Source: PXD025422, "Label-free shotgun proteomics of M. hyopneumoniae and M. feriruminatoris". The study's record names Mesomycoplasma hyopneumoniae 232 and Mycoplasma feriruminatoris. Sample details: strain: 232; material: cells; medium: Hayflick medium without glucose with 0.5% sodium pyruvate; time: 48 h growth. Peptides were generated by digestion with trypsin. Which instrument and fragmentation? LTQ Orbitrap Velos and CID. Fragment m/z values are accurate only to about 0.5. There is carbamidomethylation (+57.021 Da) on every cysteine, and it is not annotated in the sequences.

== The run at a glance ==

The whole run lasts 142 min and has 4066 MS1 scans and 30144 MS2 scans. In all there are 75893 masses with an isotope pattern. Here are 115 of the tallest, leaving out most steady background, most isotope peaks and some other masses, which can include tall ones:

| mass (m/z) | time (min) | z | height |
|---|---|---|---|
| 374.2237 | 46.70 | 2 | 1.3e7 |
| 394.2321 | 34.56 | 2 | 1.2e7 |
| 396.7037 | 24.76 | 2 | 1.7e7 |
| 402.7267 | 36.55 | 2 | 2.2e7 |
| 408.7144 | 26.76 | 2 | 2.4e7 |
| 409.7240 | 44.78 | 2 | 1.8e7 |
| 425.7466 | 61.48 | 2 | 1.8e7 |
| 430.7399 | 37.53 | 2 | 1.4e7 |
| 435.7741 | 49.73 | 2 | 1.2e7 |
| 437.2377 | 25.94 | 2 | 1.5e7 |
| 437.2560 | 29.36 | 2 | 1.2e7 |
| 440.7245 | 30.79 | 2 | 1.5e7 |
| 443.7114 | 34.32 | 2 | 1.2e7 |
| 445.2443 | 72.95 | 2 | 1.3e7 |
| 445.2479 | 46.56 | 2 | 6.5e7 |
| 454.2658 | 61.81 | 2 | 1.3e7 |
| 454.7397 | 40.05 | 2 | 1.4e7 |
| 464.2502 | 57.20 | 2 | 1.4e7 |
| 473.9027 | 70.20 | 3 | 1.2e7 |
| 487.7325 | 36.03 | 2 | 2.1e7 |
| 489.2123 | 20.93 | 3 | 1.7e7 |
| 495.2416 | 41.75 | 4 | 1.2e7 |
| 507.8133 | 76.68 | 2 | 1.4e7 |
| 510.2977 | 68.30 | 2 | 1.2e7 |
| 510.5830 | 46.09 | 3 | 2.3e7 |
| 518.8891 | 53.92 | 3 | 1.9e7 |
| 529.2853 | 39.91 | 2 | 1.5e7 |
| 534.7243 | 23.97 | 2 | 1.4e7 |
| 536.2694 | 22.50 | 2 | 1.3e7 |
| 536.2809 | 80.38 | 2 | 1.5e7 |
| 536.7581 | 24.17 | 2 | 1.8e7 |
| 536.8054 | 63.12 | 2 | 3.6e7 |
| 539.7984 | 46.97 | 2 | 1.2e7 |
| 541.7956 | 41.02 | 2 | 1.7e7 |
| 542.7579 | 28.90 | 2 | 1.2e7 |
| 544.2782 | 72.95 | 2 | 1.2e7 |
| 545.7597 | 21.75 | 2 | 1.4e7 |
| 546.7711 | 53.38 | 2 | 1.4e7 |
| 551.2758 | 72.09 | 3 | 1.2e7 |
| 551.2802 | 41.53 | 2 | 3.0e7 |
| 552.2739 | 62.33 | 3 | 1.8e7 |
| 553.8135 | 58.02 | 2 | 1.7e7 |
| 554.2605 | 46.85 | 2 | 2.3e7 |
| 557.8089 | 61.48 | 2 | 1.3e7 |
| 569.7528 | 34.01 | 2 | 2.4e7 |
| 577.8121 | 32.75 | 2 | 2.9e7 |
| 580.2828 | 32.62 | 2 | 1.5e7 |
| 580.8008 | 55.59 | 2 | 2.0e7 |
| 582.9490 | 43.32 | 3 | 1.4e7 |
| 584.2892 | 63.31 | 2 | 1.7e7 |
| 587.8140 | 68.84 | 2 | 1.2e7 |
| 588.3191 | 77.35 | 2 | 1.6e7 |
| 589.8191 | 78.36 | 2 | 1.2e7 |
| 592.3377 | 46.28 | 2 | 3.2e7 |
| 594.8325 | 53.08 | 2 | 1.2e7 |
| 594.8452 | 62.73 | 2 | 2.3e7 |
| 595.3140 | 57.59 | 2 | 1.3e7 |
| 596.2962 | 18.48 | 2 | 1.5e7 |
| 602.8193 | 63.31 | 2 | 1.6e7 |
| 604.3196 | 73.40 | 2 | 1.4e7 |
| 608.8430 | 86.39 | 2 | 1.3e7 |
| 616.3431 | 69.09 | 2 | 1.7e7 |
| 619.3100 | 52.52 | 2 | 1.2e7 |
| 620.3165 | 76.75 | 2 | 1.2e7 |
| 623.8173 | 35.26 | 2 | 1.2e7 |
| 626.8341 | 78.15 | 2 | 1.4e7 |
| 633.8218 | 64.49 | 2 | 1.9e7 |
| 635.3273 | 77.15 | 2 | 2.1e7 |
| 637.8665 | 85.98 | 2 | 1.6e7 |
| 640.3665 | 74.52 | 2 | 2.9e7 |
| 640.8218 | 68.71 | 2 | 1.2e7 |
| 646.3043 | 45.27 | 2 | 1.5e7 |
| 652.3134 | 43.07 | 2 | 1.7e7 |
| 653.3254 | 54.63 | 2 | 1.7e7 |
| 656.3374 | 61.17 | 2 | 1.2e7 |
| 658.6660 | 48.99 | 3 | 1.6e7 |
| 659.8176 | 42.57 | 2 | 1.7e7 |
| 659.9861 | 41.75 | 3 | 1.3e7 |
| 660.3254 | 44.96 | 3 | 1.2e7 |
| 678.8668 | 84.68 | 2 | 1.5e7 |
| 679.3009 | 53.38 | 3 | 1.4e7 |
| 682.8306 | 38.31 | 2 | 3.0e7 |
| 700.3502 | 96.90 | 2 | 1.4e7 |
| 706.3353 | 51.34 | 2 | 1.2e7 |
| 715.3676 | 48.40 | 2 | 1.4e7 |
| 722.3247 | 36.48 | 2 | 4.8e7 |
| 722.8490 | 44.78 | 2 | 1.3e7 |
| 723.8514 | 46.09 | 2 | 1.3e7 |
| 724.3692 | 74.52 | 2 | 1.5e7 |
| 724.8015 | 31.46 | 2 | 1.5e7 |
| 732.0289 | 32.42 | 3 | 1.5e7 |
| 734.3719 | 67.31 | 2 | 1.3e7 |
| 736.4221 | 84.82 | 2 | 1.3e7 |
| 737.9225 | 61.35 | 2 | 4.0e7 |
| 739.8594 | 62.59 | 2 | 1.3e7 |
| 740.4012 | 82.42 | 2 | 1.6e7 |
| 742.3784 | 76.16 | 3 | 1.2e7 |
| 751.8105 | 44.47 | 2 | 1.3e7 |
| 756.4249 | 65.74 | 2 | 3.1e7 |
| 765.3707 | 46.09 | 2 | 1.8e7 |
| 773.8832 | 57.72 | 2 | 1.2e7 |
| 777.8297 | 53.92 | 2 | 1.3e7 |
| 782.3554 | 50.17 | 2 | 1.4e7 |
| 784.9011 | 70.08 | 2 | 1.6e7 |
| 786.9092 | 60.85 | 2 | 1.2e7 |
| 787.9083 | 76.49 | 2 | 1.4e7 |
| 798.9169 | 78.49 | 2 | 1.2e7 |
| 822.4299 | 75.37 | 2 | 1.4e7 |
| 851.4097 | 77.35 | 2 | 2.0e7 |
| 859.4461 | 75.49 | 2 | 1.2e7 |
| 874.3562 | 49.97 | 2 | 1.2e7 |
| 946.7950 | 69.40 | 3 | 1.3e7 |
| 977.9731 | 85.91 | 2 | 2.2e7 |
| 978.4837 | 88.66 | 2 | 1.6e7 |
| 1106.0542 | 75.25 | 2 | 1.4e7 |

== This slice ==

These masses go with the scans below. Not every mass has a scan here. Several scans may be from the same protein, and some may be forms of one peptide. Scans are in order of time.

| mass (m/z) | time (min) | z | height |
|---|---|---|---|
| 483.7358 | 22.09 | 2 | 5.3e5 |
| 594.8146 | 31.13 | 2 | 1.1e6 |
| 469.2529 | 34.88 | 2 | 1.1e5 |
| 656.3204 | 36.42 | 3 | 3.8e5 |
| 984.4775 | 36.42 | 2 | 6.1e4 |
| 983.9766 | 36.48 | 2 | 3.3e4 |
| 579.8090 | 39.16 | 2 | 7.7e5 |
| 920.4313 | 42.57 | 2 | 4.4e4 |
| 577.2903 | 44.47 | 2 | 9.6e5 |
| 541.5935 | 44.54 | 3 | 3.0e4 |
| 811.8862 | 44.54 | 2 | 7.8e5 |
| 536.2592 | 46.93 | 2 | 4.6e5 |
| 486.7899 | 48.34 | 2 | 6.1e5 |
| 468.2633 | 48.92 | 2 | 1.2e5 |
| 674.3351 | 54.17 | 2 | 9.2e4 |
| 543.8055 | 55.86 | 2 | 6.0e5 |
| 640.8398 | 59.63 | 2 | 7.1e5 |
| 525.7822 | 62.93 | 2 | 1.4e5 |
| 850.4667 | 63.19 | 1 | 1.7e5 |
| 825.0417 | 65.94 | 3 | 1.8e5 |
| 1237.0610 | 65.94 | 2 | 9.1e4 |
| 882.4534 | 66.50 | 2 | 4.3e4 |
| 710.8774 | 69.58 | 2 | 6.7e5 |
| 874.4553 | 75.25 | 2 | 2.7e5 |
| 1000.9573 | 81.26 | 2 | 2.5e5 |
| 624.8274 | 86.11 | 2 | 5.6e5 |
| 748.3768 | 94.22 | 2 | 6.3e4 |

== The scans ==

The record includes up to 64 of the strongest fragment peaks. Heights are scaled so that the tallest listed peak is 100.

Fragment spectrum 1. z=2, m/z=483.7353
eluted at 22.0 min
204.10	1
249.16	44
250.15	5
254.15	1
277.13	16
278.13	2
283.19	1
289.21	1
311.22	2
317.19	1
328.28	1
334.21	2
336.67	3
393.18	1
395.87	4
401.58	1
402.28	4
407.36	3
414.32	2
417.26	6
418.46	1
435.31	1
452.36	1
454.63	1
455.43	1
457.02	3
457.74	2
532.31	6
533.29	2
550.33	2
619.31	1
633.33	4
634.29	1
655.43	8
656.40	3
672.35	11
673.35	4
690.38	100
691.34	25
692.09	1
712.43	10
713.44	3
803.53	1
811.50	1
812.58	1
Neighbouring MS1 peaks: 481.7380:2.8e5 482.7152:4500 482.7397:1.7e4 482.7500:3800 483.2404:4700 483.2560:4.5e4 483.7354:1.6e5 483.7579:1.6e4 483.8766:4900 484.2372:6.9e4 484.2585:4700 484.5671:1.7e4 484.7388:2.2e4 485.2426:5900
Annotation:
633.33	y5
690.38	y6
402.28	y7++
277.13	b2
334.21	b3
550.33	b5
672.35	y6-H2O
336.67	y6-H2O++
249.16	a2
407.36	a4
634.29	y5 M+1
691.34	y6 M+1
Top hit: YIGTDQNR
Probability: 95%
Protein: DUF1410 domain-containing protein (mhp447, Q600K8, Mesomycoplasma hyopneumoniae)

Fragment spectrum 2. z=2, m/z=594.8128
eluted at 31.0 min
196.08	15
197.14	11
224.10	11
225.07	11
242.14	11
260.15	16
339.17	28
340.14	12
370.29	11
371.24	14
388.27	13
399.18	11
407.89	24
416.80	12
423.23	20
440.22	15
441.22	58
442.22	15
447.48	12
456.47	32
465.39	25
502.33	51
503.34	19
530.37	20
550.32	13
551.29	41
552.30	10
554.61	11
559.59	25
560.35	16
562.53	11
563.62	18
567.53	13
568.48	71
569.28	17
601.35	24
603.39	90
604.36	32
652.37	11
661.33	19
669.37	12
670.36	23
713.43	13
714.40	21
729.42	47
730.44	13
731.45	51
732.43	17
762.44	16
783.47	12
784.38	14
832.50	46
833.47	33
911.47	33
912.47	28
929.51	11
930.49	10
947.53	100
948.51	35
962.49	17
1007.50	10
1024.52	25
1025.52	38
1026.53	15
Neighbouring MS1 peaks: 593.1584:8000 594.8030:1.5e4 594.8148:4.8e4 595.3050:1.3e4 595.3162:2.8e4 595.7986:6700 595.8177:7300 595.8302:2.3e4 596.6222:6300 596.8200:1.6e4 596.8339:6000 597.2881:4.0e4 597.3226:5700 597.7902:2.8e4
Annotation:
260.15	y2
388.27	y3
502.33	y4
603.39	y5
731.45	y6
832.50	y7
416.80	y7++
947.53	y8
242.14	b2
929.51	b8
370.29	y3-H2O
371.24	y3-NH3
713.43	y6-H2O
714.40	y6-NH3
224.10	b2-H2O
339.17	b3-H2O
440.22	b4-H2O
441.22	b4-NH3
669.37	b6-H2O
670.36	b6-NH3
783.47	b7-H2O
784.38	b7-NH3
911.47	b8-H2O
1024.52	b9-H2O
1025.52	b9-NH3
442.22	b4-NH3 M+1
503.34	y4 M+1
604.36	y5 M+1
732.43	y6 M+1
948.51	y8 M+1
1026.53	b9-NH3 M+1
Top hit: QLDTQTNQIK
Probability: 99%
Protein: DUF1410 domain-containing protein (mhp447, Q600K8, Mesomycoplasma hyopneumoniae)

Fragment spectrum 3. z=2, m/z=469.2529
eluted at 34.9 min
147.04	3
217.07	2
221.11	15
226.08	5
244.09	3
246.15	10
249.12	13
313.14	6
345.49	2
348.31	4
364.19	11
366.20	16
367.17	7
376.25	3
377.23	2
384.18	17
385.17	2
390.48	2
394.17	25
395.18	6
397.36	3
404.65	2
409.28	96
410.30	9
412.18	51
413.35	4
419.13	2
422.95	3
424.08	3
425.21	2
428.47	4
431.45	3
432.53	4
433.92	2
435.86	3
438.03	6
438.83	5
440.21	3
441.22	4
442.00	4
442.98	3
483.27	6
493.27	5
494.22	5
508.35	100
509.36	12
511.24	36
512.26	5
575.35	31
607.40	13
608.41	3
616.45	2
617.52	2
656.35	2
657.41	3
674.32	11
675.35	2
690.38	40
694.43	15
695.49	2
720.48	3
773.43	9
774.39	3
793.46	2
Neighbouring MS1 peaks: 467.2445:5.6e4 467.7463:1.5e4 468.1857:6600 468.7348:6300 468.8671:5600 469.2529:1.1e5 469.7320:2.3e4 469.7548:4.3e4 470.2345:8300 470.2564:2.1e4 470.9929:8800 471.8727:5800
Annotation:
147.04	y1
246.15	y2
409.28	y3
508.35	y4
607.40	y5
694.43	y6
244.09	b2
226.08	b2-H2O
313.14	b3-H2O
412.18	b4-H2O
511.24	b5-H2O
674.32	b6-H2O
773.43	b7-H2O
410.30	y3 M+1
413.35	b4-H2O M+1
509.36	y4 M+1
608.41	y5 M+1
695.49	y6 M+1
Top hit: ENSVVYVK
Probability: 99%
Protein: DUF1410 domain-containing protein (mhp447, Q600K8, Mesomycoplasma hyopneumoniae)

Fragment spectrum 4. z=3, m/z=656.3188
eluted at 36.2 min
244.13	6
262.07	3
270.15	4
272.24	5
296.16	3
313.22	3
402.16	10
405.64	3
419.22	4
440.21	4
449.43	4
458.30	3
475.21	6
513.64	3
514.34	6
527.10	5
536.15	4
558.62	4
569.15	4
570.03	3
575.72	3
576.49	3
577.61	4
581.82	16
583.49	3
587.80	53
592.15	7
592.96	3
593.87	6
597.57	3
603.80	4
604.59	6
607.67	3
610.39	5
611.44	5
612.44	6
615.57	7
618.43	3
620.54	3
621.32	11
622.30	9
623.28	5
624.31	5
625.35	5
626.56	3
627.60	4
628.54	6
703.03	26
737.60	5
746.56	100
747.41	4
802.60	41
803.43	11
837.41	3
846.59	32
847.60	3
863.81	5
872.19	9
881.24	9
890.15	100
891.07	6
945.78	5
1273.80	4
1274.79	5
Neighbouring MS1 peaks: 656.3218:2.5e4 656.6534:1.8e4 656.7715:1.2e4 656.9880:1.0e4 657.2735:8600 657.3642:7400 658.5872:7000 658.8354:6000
Annotation:
514.34	y4
703.03	y12++
746.56	y13++
802.60	y14++
846.59	y15++
890.15	y16++
587.80	y16-H2O+++
621.32	y17-H2O+++
458.30	b5-H2O
881.24	y16-H2O++ or y16-NH3++
Top hit: STSSLSSYQESPQAPNRK
Probability: 98%
Protein: DUF1410 domain-containing protein (mhp447, Q600K8, Mesomycoplasma hyopneumoniae)

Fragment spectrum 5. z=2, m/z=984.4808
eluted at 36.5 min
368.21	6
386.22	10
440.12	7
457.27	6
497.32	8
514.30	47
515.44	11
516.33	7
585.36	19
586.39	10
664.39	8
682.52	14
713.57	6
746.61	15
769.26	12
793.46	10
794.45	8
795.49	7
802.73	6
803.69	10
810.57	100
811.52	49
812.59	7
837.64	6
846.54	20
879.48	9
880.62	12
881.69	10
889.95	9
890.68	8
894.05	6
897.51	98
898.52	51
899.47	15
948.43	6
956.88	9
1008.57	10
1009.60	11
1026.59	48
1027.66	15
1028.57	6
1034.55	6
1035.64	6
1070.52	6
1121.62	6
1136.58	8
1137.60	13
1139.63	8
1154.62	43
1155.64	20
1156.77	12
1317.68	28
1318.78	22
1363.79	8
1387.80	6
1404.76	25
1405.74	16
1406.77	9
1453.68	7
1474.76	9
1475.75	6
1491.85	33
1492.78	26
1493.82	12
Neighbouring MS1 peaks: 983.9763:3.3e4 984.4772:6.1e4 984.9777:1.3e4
Annotation:
514.30	y4
585.36	y5
713.57	y6
810.57	y7
897.51	y8
1026.59	y9
1154.62	y10
1317.68	y11
1404.76	y12
1491.85	y13
746.61	y13++
846.54	y15++
889.95	y16++
1070.52	b10
1453.68	b14
497.32	y4-NH3
793.46	y7-NH3
879.48	y8-H2O
1008.57	y9-H2O
1009.60	y9-NH3
1136.58	y10-H2O
1137.60	y10-NH3
1387.80	y12-NH3
1474.76	y13-NH3
1139.63	b11-H2O
515.44	y4 M+1
811.52	y7 M+1
898.52	y8 M+1
1027.66	y9 M+1
1155.64	y10 M+1
1318.78	y11 M+1
1405.74	y12 M+1
1475.75	y13-NH3 M+1
1492.78	y13 M+1
Top hit: STSSLSSYQESPQAPNRK as its M+1 isotope
Probability: 99%
Protein: DUF1410 domain-containing protein (mhp447, Q600K8, Mesomycoplasma hyopneumoniae)

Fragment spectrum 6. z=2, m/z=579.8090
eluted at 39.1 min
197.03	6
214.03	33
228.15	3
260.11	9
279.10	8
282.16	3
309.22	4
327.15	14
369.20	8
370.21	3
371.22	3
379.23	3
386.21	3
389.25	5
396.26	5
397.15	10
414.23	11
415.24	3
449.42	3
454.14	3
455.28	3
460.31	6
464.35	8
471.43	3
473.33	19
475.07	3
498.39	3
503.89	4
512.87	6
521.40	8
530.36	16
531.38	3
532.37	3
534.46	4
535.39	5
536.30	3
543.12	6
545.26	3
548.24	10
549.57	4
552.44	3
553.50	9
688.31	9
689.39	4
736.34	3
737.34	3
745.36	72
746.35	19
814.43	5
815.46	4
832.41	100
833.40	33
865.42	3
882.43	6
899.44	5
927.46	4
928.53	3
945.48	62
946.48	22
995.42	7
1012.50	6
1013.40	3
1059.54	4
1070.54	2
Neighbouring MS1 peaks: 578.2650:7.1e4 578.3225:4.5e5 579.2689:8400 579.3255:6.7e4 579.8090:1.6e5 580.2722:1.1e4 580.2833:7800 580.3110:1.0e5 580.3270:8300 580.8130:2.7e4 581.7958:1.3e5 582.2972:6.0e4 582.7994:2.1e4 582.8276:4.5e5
Annotation:
260.11	y2
389.25	y3
460.31	y4
688.31	y6
745.36	y7
832.41	y8
945.48	y9
473.33	y9++
1059.54	y10
530.36	y10++
214.03	b2
327.15	b3
414.23	b4
899.44	b9
1012.50	b10
371.22	y3-H2O
814.43	y8-H2O
927.46	y9-H2O
464.35	y9-H2O++
197.03	b2-NH3
309.22	b3-H2O
396.26	b4-H2O
397.15	b4-NH3
454.14	b5-NH3
882.43	b9-NH3
995.42	b10-NH3
386.21	a4
415.24	b4 M+1
689.39	y6 M+1
746.35	y7 M+1
833.40	y8 M+1
946.48	y9 M+1
1013.40	b10 M+1
Top hit: VNLSGNNAEIK
Probability: 99%
Protein: DUF1410 domain-containing protein (mhp447, Q600K8, Mesomycoplasma hyopneumoniae)

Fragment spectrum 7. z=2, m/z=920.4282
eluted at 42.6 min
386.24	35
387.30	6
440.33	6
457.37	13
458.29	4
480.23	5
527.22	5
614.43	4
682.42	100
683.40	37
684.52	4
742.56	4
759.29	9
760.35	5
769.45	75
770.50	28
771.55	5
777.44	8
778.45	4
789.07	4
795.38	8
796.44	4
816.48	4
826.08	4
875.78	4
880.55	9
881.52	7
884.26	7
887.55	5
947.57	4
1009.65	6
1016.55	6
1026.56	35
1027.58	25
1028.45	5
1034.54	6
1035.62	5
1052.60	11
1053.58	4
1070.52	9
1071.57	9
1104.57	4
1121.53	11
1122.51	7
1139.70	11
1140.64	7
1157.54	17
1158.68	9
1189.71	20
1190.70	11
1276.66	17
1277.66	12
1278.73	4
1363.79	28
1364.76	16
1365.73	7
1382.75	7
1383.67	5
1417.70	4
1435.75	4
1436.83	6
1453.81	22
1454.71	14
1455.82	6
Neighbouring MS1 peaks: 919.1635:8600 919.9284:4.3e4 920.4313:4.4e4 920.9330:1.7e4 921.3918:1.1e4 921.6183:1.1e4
Annotation:
386.24	y3
457.37	y4
682.42	y6
769.45	y7
1026.56	y9
1189.71	y10
1276.66	y11
1363.79	y12
826.08	y15++
1070.52	b10
1157.54	b11
1382.75	b13
1453.81	b14
440.33	y4-NH3
880.55	y8-H2O
795.38	b8-H2O
1052.60	b10-H2O
1435.75	b14-H2O
387.30	y3 M+1
683.40	y6 M+1
770.50	y7 M+1
1027.58	y9 M+1
1158.68	b11 M+1
1190.70	y10 M+1
1277.66	y11 M+1
1364.76	y12 M+1
1383.67	b13 M+1
1454.71	b14 M+1
Top hit: STSSLSSYQESPQAPNR as its M+1 isotope
Probability: 99%
Protein: DUF1410 domain-containing protein (mhp447, Q600K8, Mesomycoplasma hyopneumoniae)

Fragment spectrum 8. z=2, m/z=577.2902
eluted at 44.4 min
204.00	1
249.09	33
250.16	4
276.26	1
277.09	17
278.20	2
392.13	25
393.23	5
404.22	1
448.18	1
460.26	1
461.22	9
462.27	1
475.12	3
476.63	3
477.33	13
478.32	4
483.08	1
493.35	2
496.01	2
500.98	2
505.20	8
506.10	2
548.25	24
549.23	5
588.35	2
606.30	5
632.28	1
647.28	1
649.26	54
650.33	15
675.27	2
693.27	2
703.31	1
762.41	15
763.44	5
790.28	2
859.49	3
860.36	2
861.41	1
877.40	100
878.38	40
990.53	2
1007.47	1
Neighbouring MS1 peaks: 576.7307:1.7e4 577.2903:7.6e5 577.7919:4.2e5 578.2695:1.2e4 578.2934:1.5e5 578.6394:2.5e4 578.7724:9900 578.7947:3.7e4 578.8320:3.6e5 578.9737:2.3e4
Annotation:
404.22	y3
461.22	y4
548.25	y5
649.26	y6
762.41	y7
877.40	y8
990.53	y9
277.09	b2
392.13	b3
505.20	b4
606.30	b5
1007.47	b9
859.49	y8-H2O
588.35	b5-H2O
675.27	b6-H2O
249.09	a2
477.33	a4
393.23	b3 M+1
462.27	y4 M+1
506.10	b4 M+1
549.23	y5 M+1
650.33	y6 M+1
763.44	y7 M+1
Top hit: YIDITSGQEK
Probability: 99%
Protein: DUF1410 domain-containing protein (mhp447, Q600K8, Mesomycoplasma hyopneumoniae)

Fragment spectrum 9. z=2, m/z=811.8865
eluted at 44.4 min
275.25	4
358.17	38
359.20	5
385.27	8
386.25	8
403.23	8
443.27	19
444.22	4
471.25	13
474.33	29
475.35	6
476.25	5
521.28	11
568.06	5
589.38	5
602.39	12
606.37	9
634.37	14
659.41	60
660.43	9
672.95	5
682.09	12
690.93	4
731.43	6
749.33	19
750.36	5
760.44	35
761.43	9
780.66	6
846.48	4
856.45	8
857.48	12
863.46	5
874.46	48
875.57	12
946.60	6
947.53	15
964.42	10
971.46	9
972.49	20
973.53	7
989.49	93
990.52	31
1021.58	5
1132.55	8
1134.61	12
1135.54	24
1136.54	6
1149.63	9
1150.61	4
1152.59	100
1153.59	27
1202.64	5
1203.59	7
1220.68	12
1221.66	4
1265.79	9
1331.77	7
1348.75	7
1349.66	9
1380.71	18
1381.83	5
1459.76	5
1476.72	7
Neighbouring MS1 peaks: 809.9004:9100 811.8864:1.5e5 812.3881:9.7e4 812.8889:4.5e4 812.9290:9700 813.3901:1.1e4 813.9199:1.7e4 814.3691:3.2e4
Annotation:
275.25	y2
403.23	y3
474.33	y4
602.39	y5
659.41	y6
760.44	y7
874.46	y8
989.49	y9
1152.59	y10
1265.79	y11
1380.71	y12
690.93	y12++
358.17	b3
471.25	b4
634.37	b5
749.33	b6
863.46	b7
964.42	b8
1021.58	b9
1149.63	b10
1220.68	b11
1348.75	b12
1476.72	b13
385.27	y3-H2O
386.25	y3-NH3
856.45	y8-H2O
857.48	y8-NH3
971.46	y9-H2O
972.49	y9-NH3
1134.61	y10-H2O
1135.54	y10-NH3
682.09	y12-H2O++
731.43	b6-H2O
846.48	b7-NH3
946.60	b8-H2O
947.53	b8-NH3
1132.55	b10-NH3
1202.64	b11-H2O
1203.59	b11-NH3
1331.77	b12-NH3
1459.76	b13-NH3
443.27	a4
606.37	a5
359.20	b3 M+1
475.35	y4 M+1
660.43	y6 M+1
750.36	b6 M+1
761.43	y7 M+1
875.57	y8 M+1
973.53	y9-NH3 M+1
990.52	y9 M+1
1136.54	y10-NH3 M+1
1150.61	b10 M+1
1153.59	y10 M+1
1221.66	b11 M+1
1381.83	y12 M+1
Top hit: LEDIYDNTGQAQQK
Probability: 99%
Protein: DUF1410 domain-containing protein (mhp447, Q600K8, Mesomycoplasma hyopneumoniae)

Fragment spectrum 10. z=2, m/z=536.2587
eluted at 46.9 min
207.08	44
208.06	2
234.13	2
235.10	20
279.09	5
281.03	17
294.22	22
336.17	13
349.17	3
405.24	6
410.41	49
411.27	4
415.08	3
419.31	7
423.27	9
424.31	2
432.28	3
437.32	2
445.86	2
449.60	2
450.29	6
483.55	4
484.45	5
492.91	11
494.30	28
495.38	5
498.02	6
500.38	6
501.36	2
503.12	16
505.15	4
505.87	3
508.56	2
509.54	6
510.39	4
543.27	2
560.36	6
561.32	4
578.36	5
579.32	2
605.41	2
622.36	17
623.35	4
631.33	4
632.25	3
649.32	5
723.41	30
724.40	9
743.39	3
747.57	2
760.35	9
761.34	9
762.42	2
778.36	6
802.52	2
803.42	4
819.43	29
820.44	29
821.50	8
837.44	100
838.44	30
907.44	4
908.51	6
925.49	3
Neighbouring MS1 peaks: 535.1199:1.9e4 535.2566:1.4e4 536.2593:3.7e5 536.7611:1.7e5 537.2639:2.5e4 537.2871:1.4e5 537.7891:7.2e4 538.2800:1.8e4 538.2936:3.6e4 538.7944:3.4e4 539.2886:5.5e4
Annotation:
294.22	y2
423.27	y3
494.30	y4
622.36	y5
723.41	y6
837.44	y7
492.91	y8++
235.10	b2
349.17	b3
450.29	b4
578.36	b5
649.32	b6
778.36	b7
925.49	b8
405.24	y3-H2O
605.41	y5-NH3
819.43	y7-H2O
820.44	y7-NH3
410.41	y7-H2O++
432.28	b4-H2O
560.36	b5-H2O
631.33	b6-H2O
760.35	b7-H2O
761.34	b7-NH3
907.44	b8-H2O
207.08	a2
424.31	y3 M+1
495.38	y4 M+1
579.32	b5 M+1
623.35	y5 M+1
724.40	y6 M+1
762.42	b7-NH3 M+1
821.50	y7-NH3 M+1
838.44	y7 M+1
Top hit: SFNTQAEFK
Probability: 99%
Protein: DUF1410 domain-containing protein (mhp447, Q600K8, Mesomycoplasma hyopneumoniae)

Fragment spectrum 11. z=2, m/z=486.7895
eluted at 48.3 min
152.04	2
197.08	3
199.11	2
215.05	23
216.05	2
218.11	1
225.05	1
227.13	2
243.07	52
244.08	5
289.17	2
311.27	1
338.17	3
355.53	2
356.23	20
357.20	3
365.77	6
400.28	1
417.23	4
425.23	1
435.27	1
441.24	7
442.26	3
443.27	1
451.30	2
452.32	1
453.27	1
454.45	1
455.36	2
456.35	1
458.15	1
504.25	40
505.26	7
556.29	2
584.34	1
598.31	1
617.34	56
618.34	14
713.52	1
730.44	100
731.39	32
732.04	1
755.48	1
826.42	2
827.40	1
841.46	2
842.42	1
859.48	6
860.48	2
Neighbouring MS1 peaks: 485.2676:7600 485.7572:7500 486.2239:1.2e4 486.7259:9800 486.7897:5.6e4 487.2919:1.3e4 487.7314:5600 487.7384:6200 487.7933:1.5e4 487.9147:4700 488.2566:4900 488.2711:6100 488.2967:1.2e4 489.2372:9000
Annotation:
417.23	y4
504.25	y5
617.34	y6
730.44	y7
365.77	y7++
859.48	y8
243.07	b2
356.23	b3
826.42	b8
841.46	y8-H2O
338.17	b3-H2O
215.05	a2
441.24	a4
357.20	b3 M+1
505.26	y5 M+1
618.34	y6 M+1
731.39	y7 M+1
827.40	b8 M+1
860.48	y8 M+1
Top hit: LEIISQAAK
Probability: 99%
Protein: DUF1410 domain-containing protein (mhp447, Q600K8, Mesomycoplasma hyopneumoniae)

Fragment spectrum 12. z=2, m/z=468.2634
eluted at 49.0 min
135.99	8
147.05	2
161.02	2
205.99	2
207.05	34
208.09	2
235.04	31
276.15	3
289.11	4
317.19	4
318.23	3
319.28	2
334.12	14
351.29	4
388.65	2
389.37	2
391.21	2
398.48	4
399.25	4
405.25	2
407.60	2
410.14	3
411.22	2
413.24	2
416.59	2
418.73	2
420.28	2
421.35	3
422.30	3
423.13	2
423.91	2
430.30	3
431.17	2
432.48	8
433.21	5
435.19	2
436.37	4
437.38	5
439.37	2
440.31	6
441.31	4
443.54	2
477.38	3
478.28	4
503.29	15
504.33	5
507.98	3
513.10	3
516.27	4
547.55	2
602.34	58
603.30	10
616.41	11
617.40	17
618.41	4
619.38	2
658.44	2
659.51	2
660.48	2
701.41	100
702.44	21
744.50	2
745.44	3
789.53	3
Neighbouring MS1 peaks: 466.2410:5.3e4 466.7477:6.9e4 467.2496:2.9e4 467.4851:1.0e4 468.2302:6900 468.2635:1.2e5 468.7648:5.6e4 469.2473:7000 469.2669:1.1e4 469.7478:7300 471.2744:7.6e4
Annotation:
147.05	y1
276.15	y2
389.37	y3
503.29	y4
602.34	y5
701.41	y6
432.48	y7++
235.04	b2
334.12	b3
433.21	b4
660.48	b6
789.53	b7
207.05	a2
135.99	imm(Y)
504.33	y4 M+1
603.30	y5 M+1
702.44	y6 M+1
Top hit: AYVVNIEK
Probability: 99%
Protein: DUF1410 domain-containing protein (mhp447, Q600K8, Mesomycoplasma hyopneumoniae)

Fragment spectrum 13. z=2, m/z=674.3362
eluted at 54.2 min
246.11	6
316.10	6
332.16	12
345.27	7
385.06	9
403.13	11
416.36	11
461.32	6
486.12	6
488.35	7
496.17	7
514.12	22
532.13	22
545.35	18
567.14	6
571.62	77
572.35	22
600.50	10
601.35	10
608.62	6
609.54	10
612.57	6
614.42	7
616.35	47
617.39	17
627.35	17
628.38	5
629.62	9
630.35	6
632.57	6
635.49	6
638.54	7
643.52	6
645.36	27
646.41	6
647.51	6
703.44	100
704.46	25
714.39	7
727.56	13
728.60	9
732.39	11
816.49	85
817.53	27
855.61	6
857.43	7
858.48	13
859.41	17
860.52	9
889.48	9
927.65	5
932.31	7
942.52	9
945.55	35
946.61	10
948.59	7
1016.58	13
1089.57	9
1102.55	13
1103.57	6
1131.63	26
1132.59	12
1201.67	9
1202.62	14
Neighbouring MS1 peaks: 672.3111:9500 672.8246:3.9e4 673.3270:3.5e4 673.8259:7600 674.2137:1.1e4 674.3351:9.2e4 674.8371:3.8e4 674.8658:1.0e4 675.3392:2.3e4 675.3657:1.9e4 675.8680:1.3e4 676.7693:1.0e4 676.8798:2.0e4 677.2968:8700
Annotation:
246.11	y2
345.27	y3
416.36	y4
545.35	y5
616.35	y6
703.44	y7
816.49	y8
945.55	y9
1016.58	y10
1131.63	y11
332.16	b3
403.13	b4
532.13	b5
645.36	b6
732.39	b7
932.31	b9
1102.55	b11
1201.67	b12
927.65	y9-H2O
514.12	b5-H2O
627.35	b6-H2O
714.39	b7-H2O
617.39	y6 M+1
628.38	b6-H2O M+1
646.41	b6 M+1
704.46	y7 M+1
817.53	y8 M+1
946.61	y9 M+1
1103.57	b11 M+1
1132.59	y11 M+1
Top hit: SEDAELSAEAVVK
Probability: 99%
Protein: DUF1410 domain-containing protein (mhp447, Q600K8, Mesomycoplasma hyopneumoniae)

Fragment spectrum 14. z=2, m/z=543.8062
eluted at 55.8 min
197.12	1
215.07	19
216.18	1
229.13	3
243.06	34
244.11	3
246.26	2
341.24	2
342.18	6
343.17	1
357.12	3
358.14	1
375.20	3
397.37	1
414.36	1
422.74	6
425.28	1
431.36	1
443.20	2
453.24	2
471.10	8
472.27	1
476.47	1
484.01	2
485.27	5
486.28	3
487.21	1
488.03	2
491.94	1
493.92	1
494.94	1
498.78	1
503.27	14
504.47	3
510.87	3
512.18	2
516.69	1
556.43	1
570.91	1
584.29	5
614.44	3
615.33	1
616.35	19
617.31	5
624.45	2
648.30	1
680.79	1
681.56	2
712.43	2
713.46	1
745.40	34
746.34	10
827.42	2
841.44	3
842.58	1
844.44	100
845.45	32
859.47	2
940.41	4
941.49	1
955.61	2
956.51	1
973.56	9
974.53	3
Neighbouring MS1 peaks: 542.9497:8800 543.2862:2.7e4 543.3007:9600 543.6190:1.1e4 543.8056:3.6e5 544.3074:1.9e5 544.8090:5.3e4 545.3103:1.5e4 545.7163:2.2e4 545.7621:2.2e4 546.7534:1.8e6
Annotation:
246.26	y2
375.20	y3
503.27	y4
616.35	y5
745.40	y6
844.44	y7
422.74	y7++
973.56	y8
243.06	b2
342.18	b3
471.10	b4
584.29	b5
712.43	b6
841.44	b7
940.41	b8
229.13	y2-NH3
357.12	y3-H2O
485.27	y4-H2O
215.07	a2
472.27	b4 M+1
617.31	y5 M+1
713.46	b6 M+1
746.34	y6 M+1
842.58	b7 M+1
845.45	y7 M+1
941.49	b8 M+1
974.53	y8 M+1
Top hit: IEVEIQEVK
Probability: 99%
Protein: DUF1410 domain-containing protein (mhp447, Q600K8, Mesomycoplasma hyopneumoniae)

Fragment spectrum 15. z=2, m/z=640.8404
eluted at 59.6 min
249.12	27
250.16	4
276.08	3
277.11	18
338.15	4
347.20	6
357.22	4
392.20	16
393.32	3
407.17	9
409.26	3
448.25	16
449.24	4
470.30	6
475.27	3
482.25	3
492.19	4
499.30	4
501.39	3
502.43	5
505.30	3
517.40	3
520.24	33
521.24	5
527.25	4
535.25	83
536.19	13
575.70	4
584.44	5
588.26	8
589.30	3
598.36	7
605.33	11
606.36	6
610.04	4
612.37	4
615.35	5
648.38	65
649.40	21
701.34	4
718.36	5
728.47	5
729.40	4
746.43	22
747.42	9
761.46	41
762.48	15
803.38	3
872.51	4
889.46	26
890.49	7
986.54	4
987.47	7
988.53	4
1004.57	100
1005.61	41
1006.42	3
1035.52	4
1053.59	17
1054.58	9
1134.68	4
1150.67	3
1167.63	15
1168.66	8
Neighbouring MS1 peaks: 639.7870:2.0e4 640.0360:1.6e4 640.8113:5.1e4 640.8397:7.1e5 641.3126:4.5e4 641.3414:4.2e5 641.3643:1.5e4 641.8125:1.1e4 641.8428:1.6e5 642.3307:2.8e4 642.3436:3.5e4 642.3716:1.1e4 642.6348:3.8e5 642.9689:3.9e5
Annotation:
276.08	y2
347.20	y3
448.25	y4
535.25	y5
648.38	y6
761.46	y7
889.46	y8
1004.57	y9
1167.63	y10
584.44	y10++
277.11	b2
392.20	b3
520.24	b4
746.43	b6
1134.68	b10
872.51	y8-NH3
986.54	y9-H2O
1150.67	y10-NH3
615.35	b5-H2O
728.47	b6-H2O
249.12	a2
492.19	a4
605.33	a5
393.32	b3 M+1
449.24	y4 M+1
521.24	b4 M+1
536.19	y5 M+1
649.40	y6 M+1
747.42	b6 M+1
762.48	y7 M+1
890.49	y8 M+1
1168.66	y10 M+1
Top hit: IYDQIISTAEK
Probability: 99%
Protein: DUF1410 domain-containing protein (mhp447, Q600K8, Mesomycoplasma hyopneumoniae)

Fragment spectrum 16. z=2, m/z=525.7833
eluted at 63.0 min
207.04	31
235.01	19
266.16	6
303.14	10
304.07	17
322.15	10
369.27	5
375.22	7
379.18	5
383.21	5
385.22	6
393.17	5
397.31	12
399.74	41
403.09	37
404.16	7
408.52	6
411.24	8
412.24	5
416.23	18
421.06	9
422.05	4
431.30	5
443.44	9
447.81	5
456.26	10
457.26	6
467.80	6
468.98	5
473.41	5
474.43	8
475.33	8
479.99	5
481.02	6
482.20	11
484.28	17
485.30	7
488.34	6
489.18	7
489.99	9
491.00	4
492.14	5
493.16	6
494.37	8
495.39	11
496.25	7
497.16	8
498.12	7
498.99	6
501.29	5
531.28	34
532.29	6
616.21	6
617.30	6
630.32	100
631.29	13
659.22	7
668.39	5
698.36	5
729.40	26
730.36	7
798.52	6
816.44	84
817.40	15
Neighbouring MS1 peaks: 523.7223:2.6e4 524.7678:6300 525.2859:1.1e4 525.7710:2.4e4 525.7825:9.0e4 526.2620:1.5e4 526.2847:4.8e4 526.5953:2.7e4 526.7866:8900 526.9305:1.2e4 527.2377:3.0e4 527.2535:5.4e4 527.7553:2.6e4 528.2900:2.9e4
Annotation:
303.14	y2
416.23	y3
531.28	y4
266.16	y4++
630.32	y5
729.40	y6
816.44	y7
482.20	y8++
235.01	b2
322.15	b3
421.06	b4
798.52	y7-H2O
399.74	y7-H2O++
304.07	b3-H2O
403.09	b4-H2O
617.30	b6-H2O
207.04	a2
393.17	a4
404.16	b4-H2O M+1
532.29	y4 M+1
631.29	y5 M+1
817.40	y7 M+1
Top hit: SFSVVDIQR
Probability: 99%
Protein: DUF1410 domain-containing protein (mhp447, Q600K8, Mesomycoplasma hyopneumoniae)

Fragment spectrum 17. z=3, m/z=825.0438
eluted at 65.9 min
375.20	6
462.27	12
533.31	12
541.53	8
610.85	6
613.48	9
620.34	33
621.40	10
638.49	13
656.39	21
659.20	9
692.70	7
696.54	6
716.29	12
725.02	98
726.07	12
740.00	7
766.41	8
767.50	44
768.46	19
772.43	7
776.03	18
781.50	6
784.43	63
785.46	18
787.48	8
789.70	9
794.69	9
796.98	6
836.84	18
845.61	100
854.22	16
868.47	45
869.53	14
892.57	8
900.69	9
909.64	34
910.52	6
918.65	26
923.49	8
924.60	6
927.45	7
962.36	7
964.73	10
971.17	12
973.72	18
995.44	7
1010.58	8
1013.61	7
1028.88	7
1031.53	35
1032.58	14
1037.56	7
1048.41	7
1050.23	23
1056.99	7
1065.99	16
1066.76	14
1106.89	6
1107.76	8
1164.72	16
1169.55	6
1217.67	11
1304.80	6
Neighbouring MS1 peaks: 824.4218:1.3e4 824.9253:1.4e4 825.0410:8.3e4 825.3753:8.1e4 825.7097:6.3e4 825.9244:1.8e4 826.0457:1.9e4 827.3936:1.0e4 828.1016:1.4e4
Annotation:
375.20	y3
462.27	y4
533.31	y5
620.34	y6
767.50	y7
868.47	y8
1031.53	y9
1217.67	y11
696.54	y13++
740.00	y14++
796.98	y15++
845.61	y16++
909.64	y17++
973.72	y18++
1037.56	y19++
1065.99	y20++
656.39	b6
784.43	b7
995.44	b9
1169.55	b11
854.22	b16++
927.45	b17++
971.17	b18++
1050.23	b20++
1107.76	b21++
1013.61	y9-H2O
900.69	y17-H2O++
1056.99	y20-H2O++
766.41	b7-H2O
918.65	b17-H2O++
621.40	y6 M+1
768.46	y7 M+1
785.46	b7 M+1
869.53	y8 M+1
1032.58	y9 M+1
Top hit: DQVGQQQPNSSSGEYTFSASDLK
Probability: 99%
Protein: DUF1410 domain-containing protein (mhp447, Q600K8, Mesomycoplasma hyopneumoniae)

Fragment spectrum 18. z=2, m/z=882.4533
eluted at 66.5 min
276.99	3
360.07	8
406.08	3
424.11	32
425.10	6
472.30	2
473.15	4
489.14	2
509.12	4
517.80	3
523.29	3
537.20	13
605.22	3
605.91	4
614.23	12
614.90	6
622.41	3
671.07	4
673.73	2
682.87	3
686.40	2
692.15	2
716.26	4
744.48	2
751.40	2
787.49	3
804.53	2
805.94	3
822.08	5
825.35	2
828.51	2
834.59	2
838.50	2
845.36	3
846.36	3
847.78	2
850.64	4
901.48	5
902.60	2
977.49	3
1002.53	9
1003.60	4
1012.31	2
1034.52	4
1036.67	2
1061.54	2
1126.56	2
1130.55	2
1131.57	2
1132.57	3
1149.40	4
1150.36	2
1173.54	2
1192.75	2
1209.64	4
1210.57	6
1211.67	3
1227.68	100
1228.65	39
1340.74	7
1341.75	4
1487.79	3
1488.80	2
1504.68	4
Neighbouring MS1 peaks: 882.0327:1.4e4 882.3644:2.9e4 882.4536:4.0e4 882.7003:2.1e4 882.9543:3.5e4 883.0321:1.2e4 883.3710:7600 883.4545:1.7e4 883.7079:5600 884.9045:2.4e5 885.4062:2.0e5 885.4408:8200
Annotation:
686.40	y6
787.49	y7
901.48	y8
1002.53	y9
1130.55	y10
1227.68	y11
614.23	y11++
1340.74	y12
1487.79	y13
276.99	b2
424.11	b3
537.20	b4
977.49	b8
1504.68	b13
1209.64	y11-H2O
1210.57	y11-NH3
406.08	b3-H2O
845.36	b7-H2O
1061.54	b9-NH3
509.12	a4
425.10	b3 M+1
902.60	y8 M+1
1003.60	y9 M+1
1131.57	y10 M+1
1211.67	y11-NH3 M+1
1228.65	y11 M+1
1341.75	y12 M+1
1488.80	y13 M+1
Top hit: M(ox)EFLPQTNTNQAIIK
Probability: 99%
Protein: DUF1410 domain-containing protein (mhp447, Q600K8, Mesomycoplasma hyopneumoniae)

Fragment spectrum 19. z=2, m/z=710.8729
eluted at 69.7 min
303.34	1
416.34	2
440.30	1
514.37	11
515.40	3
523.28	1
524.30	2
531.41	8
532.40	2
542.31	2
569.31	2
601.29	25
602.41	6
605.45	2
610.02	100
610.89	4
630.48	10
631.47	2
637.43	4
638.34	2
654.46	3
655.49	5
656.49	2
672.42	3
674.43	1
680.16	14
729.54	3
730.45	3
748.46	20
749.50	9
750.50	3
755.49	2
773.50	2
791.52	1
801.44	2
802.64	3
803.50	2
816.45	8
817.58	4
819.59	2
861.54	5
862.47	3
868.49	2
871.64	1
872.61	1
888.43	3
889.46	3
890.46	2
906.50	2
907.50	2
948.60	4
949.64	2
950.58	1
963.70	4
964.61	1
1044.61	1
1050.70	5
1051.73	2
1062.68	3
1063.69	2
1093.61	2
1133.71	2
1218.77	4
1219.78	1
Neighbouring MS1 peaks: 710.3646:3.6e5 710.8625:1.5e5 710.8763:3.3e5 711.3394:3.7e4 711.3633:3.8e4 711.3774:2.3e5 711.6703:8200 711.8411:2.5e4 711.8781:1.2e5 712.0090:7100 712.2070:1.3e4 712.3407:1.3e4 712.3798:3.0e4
Compared with scan 16, this peptide measures about 370.18 Da heavier. Recurring here: that scan's y3, y4, y5 and y6. Shifted by that mass: that scan's b4 to 791.52 (b8 here).
Annotation:
416.34	y3
531.41	y4
630.48	y5
729.54	y6
963.70	y8
1050.70	y9
610.02	y11++
791.52	b8
514.37	y4-NH3
601.29	y11-H2O++ or y11-NH3++
515.40	y4-NH3 M+1
532.40	y4 M+1
631.47	y5 M+1
964.61	y8 M+1
1051.73	y9 M+1
Top hit: TTPASFSVVDIQR
Probability: 99%
Protein: DUF1410 domain-containing protein (mhp447, Q600K8, Mesomycoplasma hyopneumoniae)

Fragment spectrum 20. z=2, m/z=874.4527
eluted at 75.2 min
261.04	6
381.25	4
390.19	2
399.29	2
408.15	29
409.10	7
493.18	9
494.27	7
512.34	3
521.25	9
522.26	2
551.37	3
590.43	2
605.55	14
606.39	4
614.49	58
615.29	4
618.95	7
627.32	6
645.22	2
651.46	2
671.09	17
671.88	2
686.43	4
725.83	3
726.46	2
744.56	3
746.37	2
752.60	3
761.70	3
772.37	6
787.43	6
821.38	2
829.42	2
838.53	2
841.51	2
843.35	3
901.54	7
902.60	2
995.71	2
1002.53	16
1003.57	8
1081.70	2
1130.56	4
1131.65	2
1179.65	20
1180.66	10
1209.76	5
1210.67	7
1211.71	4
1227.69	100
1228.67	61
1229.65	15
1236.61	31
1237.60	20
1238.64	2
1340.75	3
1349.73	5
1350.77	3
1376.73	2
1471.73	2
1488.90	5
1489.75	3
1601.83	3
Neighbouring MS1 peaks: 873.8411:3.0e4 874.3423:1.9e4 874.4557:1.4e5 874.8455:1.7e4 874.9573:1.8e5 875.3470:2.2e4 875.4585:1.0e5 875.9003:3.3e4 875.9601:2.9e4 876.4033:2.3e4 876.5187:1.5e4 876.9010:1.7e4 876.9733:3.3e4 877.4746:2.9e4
Relative to scan 18, this peptide measures about 16.00 Da lighter. The peaks in common include scan 18's y6, y7, y8, y9, y10, y11, y11++ and y12. Shifted by that mass: scan 18's b2 to 261.04, b3 to 408.15, b4 to 521.25.
Annotation:
686.43	y6
787.43	y7
901.54	y8
1002.53	y9
1130.56	y10
1227.69	y11
614.49	y11++
1340.75	y12
671.09	y12++
744.56	y13++
261.04	b2
408.15	b3
521.25	b4
746.37	b6
1601.83	b14
1209.76	y11-H2O
1210.67	y11-NH3
605.55	y11-H2O++
390.19	b3-H2O
829.42	b7-H2O
1471.73	b13-NH3
493.18	a4
590.43	a5
409.10	b3 M+1
522.26	b4 M+1
902.60	y8 M+1
1003.57	y9 M+1
1131.65	y10 M+1
1211.71	y11-NH3 M+1
1228.67	y11 M+1
Top hit: MEFLPQTNTNQAIIK
Probability: 99%
Protein: DUF1410 domain-containing protein (mhp447, Q600K8, Mesomycoplasma hyopneumoniae)

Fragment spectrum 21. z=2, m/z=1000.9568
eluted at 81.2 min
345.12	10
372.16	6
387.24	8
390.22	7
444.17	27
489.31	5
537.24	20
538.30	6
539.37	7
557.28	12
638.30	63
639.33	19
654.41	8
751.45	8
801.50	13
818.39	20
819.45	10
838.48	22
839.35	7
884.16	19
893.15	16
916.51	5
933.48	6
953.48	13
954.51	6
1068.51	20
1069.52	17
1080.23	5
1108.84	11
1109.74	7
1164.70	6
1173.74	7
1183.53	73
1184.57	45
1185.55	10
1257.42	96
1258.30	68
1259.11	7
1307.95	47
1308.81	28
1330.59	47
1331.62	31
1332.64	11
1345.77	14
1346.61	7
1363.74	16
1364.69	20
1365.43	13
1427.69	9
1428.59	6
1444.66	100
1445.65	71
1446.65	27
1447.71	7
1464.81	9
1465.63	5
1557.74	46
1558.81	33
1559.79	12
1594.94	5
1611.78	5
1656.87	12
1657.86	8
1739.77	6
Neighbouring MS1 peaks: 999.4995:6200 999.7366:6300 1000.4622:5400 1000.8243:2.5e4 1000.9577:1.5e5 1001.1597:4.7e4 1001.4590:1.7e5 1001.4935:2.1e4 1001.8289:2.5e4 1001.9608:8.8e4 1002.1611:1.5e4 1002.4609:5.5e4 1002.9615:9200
Annotation:
390.22	y3
537.24	y4
638.30	y5
751.45	y6
838.48	y7
953.48	y8
1068.51	y9
1183.53	y10
1330.59	y11
1444.66	y12
1557.74	y13
1656.87	y14
893.15	y15++
345.12	b3
444.17	b4
557.28	b5
818.39	b7
933.48	b8
1363.74	b12
1464.81	b13
1611.78	b14
1739.77	b15
372.16	y3-H2O
1427.69	y12-NH3
884.16	y15-H2O++
539.37	b5-H2O
654.41	b6-NH3
801.50	b7-NH3
916.51	b8-NH3
538.30	y4 M+1
639.33	y5 M+1
819.45	b7 M+1
839.35	y7 M+1
954.51	y8 M+1
1184.57	y10 M+1
1331.62	y11 M+1
1428.59	y12-NH3 M+1
1445.65	y12 M+1
1465.63	b13 M+1
1558.81	y13 M+1
1657.86	y14 M+1
Top hit: SEQVINFDDDSITFQDK
Probability: 99%
Protein: DUF1410 domain-containing protein (mhp447, Q600K8, Mesomycoplasma hyopneumoniae)

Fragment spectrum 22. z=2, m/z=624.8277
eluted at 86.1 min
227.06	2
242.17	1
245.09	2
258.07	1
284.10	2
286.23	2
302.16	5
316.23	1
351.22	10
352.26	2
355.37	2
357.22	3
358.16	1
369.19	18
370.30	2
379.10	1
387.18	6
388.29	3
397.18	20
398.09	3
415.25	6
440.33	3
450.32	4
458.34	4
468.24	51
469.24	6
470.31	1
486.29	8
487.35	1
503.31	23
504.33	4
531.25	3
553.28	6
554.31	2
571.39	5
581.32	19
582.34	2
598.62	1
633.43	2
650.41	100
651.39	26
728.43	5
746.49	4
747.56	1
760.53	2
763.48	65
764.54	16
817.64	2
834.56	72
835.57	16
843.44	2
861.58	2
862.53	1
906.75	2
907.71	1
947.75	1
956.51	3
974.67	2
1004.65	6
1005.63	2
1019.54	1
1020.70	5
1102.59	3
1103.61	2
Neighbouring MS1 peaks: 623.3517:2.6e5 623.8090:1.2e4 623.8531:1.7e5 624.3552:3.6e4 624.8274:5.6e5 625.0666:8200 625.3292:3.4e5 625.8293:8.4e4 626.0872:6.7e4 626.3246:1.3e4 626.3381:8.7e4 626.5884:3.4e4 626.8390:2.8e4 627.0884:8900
Annotation:
388.29	y3
503.31	y4
650.41	y5
763.48	y6
834.56	y7
1004.65	y9
302.16	b3
415.25	b4
486.29	b5
633.43	y5-NH3
227.06	b2-H2O
284.10	b3-H2O
397.18	b4-H2O
468.24	b5-H2O
581.32	b6-H2O
728.43	b7-H2O
956.51	b9-H2O
387.18	a4
458.34	a5
571.39	a6
398.09	b4-H2O M+1
469.24	b5-H2O M+1
487.35	b5 M+1
504.33	y4 M+1
582.34	b6-H2O M+1
651.39	y5 M+1
764.54	y6 M+1
835.57	y7 M+1
1005.63	y9 M+1
Top hit: EDGLAIFDIQK
Probability: 99%
Protein: DUF1410 domain-containing protein (mhp447, Q600K8, Mesomycoplasma hyopneumoniae)

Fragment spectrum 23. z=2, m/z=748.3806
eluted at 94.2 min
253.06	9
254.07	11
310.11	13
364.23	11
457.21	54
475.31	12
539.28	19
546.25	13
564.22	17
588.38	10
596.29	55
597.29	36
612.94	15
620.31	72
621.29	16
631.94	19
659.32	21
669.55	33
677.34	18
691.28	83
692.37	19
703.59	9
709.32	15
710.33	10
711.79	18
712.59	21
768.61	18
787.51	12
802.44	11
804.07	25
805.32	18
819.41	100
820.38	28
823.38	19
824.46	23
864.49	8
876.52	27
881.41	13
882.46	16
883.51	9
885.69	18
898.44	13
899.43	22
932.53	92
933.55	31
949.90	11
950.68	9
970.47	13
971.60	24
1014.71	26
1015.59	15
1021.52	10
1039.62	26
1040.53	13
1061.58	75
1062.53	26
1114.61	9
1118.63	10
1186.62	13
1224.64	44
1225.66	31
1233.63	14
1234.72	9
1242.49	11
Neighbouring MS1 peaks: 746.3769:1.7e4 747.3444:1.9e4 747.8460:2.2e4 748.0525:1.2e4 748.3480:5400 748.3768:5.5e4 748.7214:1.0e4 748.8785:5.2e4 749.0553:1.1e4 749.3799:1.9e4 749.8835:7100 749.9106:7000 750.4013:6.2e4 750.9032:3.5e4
Annotation:
310.11	y2
457.21	y3
620.31	y4
691.28	y5
819.41	y6
932.53	y7
1061.58	y8
1224.64	y9
612.94	y9++
669.55	y10++
564.22	b5
677.34	b6
876.52	b8
1039.62	b9
1186.62	b10
802.44	y6-NH3
546.25	b5-H2O
659.32	b6-H2O
787.51	b7-H2O
1021.52	b9-H2O
621.29	y4 M+1
692.37	y5 M+1
820.38	y6 M+1
933.55	y7 M+1
1040.53	b9 M+1
1062.53	y8 M+1
1225.66	y9 M+1
Top hit: ASLYEIQAYFYK
Probability: 99%
Protein: DUF1410 domain-containing protein (mhp447, Q600K8, Mesomycoplasma hyopneumoniae)

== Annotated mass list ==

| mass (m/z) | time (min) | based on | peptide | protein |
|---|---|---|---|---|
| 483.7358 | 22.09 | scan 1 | YIGTDQNR | mhp447 |
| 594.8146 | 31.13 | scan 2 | QLDTQTNQIK | mhp447 |
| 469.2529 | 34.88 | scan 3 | ENSVVYVK | mhp447 |
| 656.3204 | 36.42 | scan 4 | STSSLSSYQESPQAPNRK | mhp447 |
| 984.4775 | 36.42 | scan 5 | STSSLSSYQESPQAPNRK as its M+1 isotope | mhp447 |
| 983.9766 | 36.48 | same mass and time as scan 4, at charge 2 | STSSLSSYQESPQAPNRK | mhp447 |
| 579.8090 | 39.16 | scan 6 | VNLSGNNAEIK | mhp447 |
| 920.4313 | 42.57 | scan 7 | STSSLSSYQESPQAPNR as its M+1 isotope | mhp447 |
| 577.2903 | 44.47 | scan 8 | YIDITSGQEK | mhp447 |
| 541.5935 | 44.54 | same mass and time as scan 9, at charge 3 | LEDIYDNTGQAQQK | mhp447 |
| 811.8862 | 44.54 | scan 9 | LEDIYDNTGQAQQK | mhp447 |
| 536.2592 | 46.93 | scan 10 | SFNTQAEFK | mhp447 |
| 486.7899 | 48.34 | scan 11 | LEIISQAAK | mhp447 |
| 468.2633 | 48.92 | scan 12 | AYVVNIEK | mhp447 |
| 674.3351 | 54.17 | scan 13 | SEDAELSAEAVVK | mhp447 |
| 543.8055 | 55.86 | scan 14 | IEVEIQEVK | mhp447 |
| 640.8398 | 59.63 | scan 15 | IYDQIISTAEK | mhp447 |
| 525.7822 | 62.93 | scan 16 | SFSVVDIQR | mhp447 |
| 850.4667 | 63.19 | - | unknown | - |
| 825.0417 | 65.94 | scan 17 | DQVGQQQPNSSSGEYTFSASDLK | mhp447 |
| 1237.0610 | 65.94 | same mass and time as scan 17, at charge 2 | DQVGQQQPNSSSGEYTFSASDLK | mhp447 |
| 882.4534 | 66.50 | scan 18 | M(ox)EFLPQTNTNQAIIK | mhp447 |
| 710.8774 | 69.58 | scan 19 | TTPASFSVVDIQR | mhp447 |
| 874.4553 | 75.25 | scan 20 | MEFLPQTNTNQAIIK | mhp447 |
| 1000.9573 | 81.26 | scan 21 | SEQVINFDDDSITFQDK | mhp447 |
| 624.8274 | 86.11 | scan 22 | EDGLAIFDIQK | mhp447 |
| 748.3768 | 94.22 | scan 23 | ASLYEIQAYFYK | mhp447 |

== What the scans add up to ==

- Scans 1, 2, 3, 4, 5, 6, 7, 8, 9, 10, 11, 12, 13, 14, 15, 16, 17, 18, 19, 20, 21, 22 and 23: 21 peptides of DUF1410 domain-containing protein (mhp447, Q600K8, Mesomycoplasma hyopneumoniae). These scans cover residues 1867-1890, 1908-1922, 1929-1954, 2016-2034, 2057-2066, 2072-2094, 2112-2128, 2132-2144, 2150-2157, 2206-2219, 2225-2234, 2304-2312, 2335-2345, 2387-2395, 2420-2431 and 2493-2501 of its 3969 residues.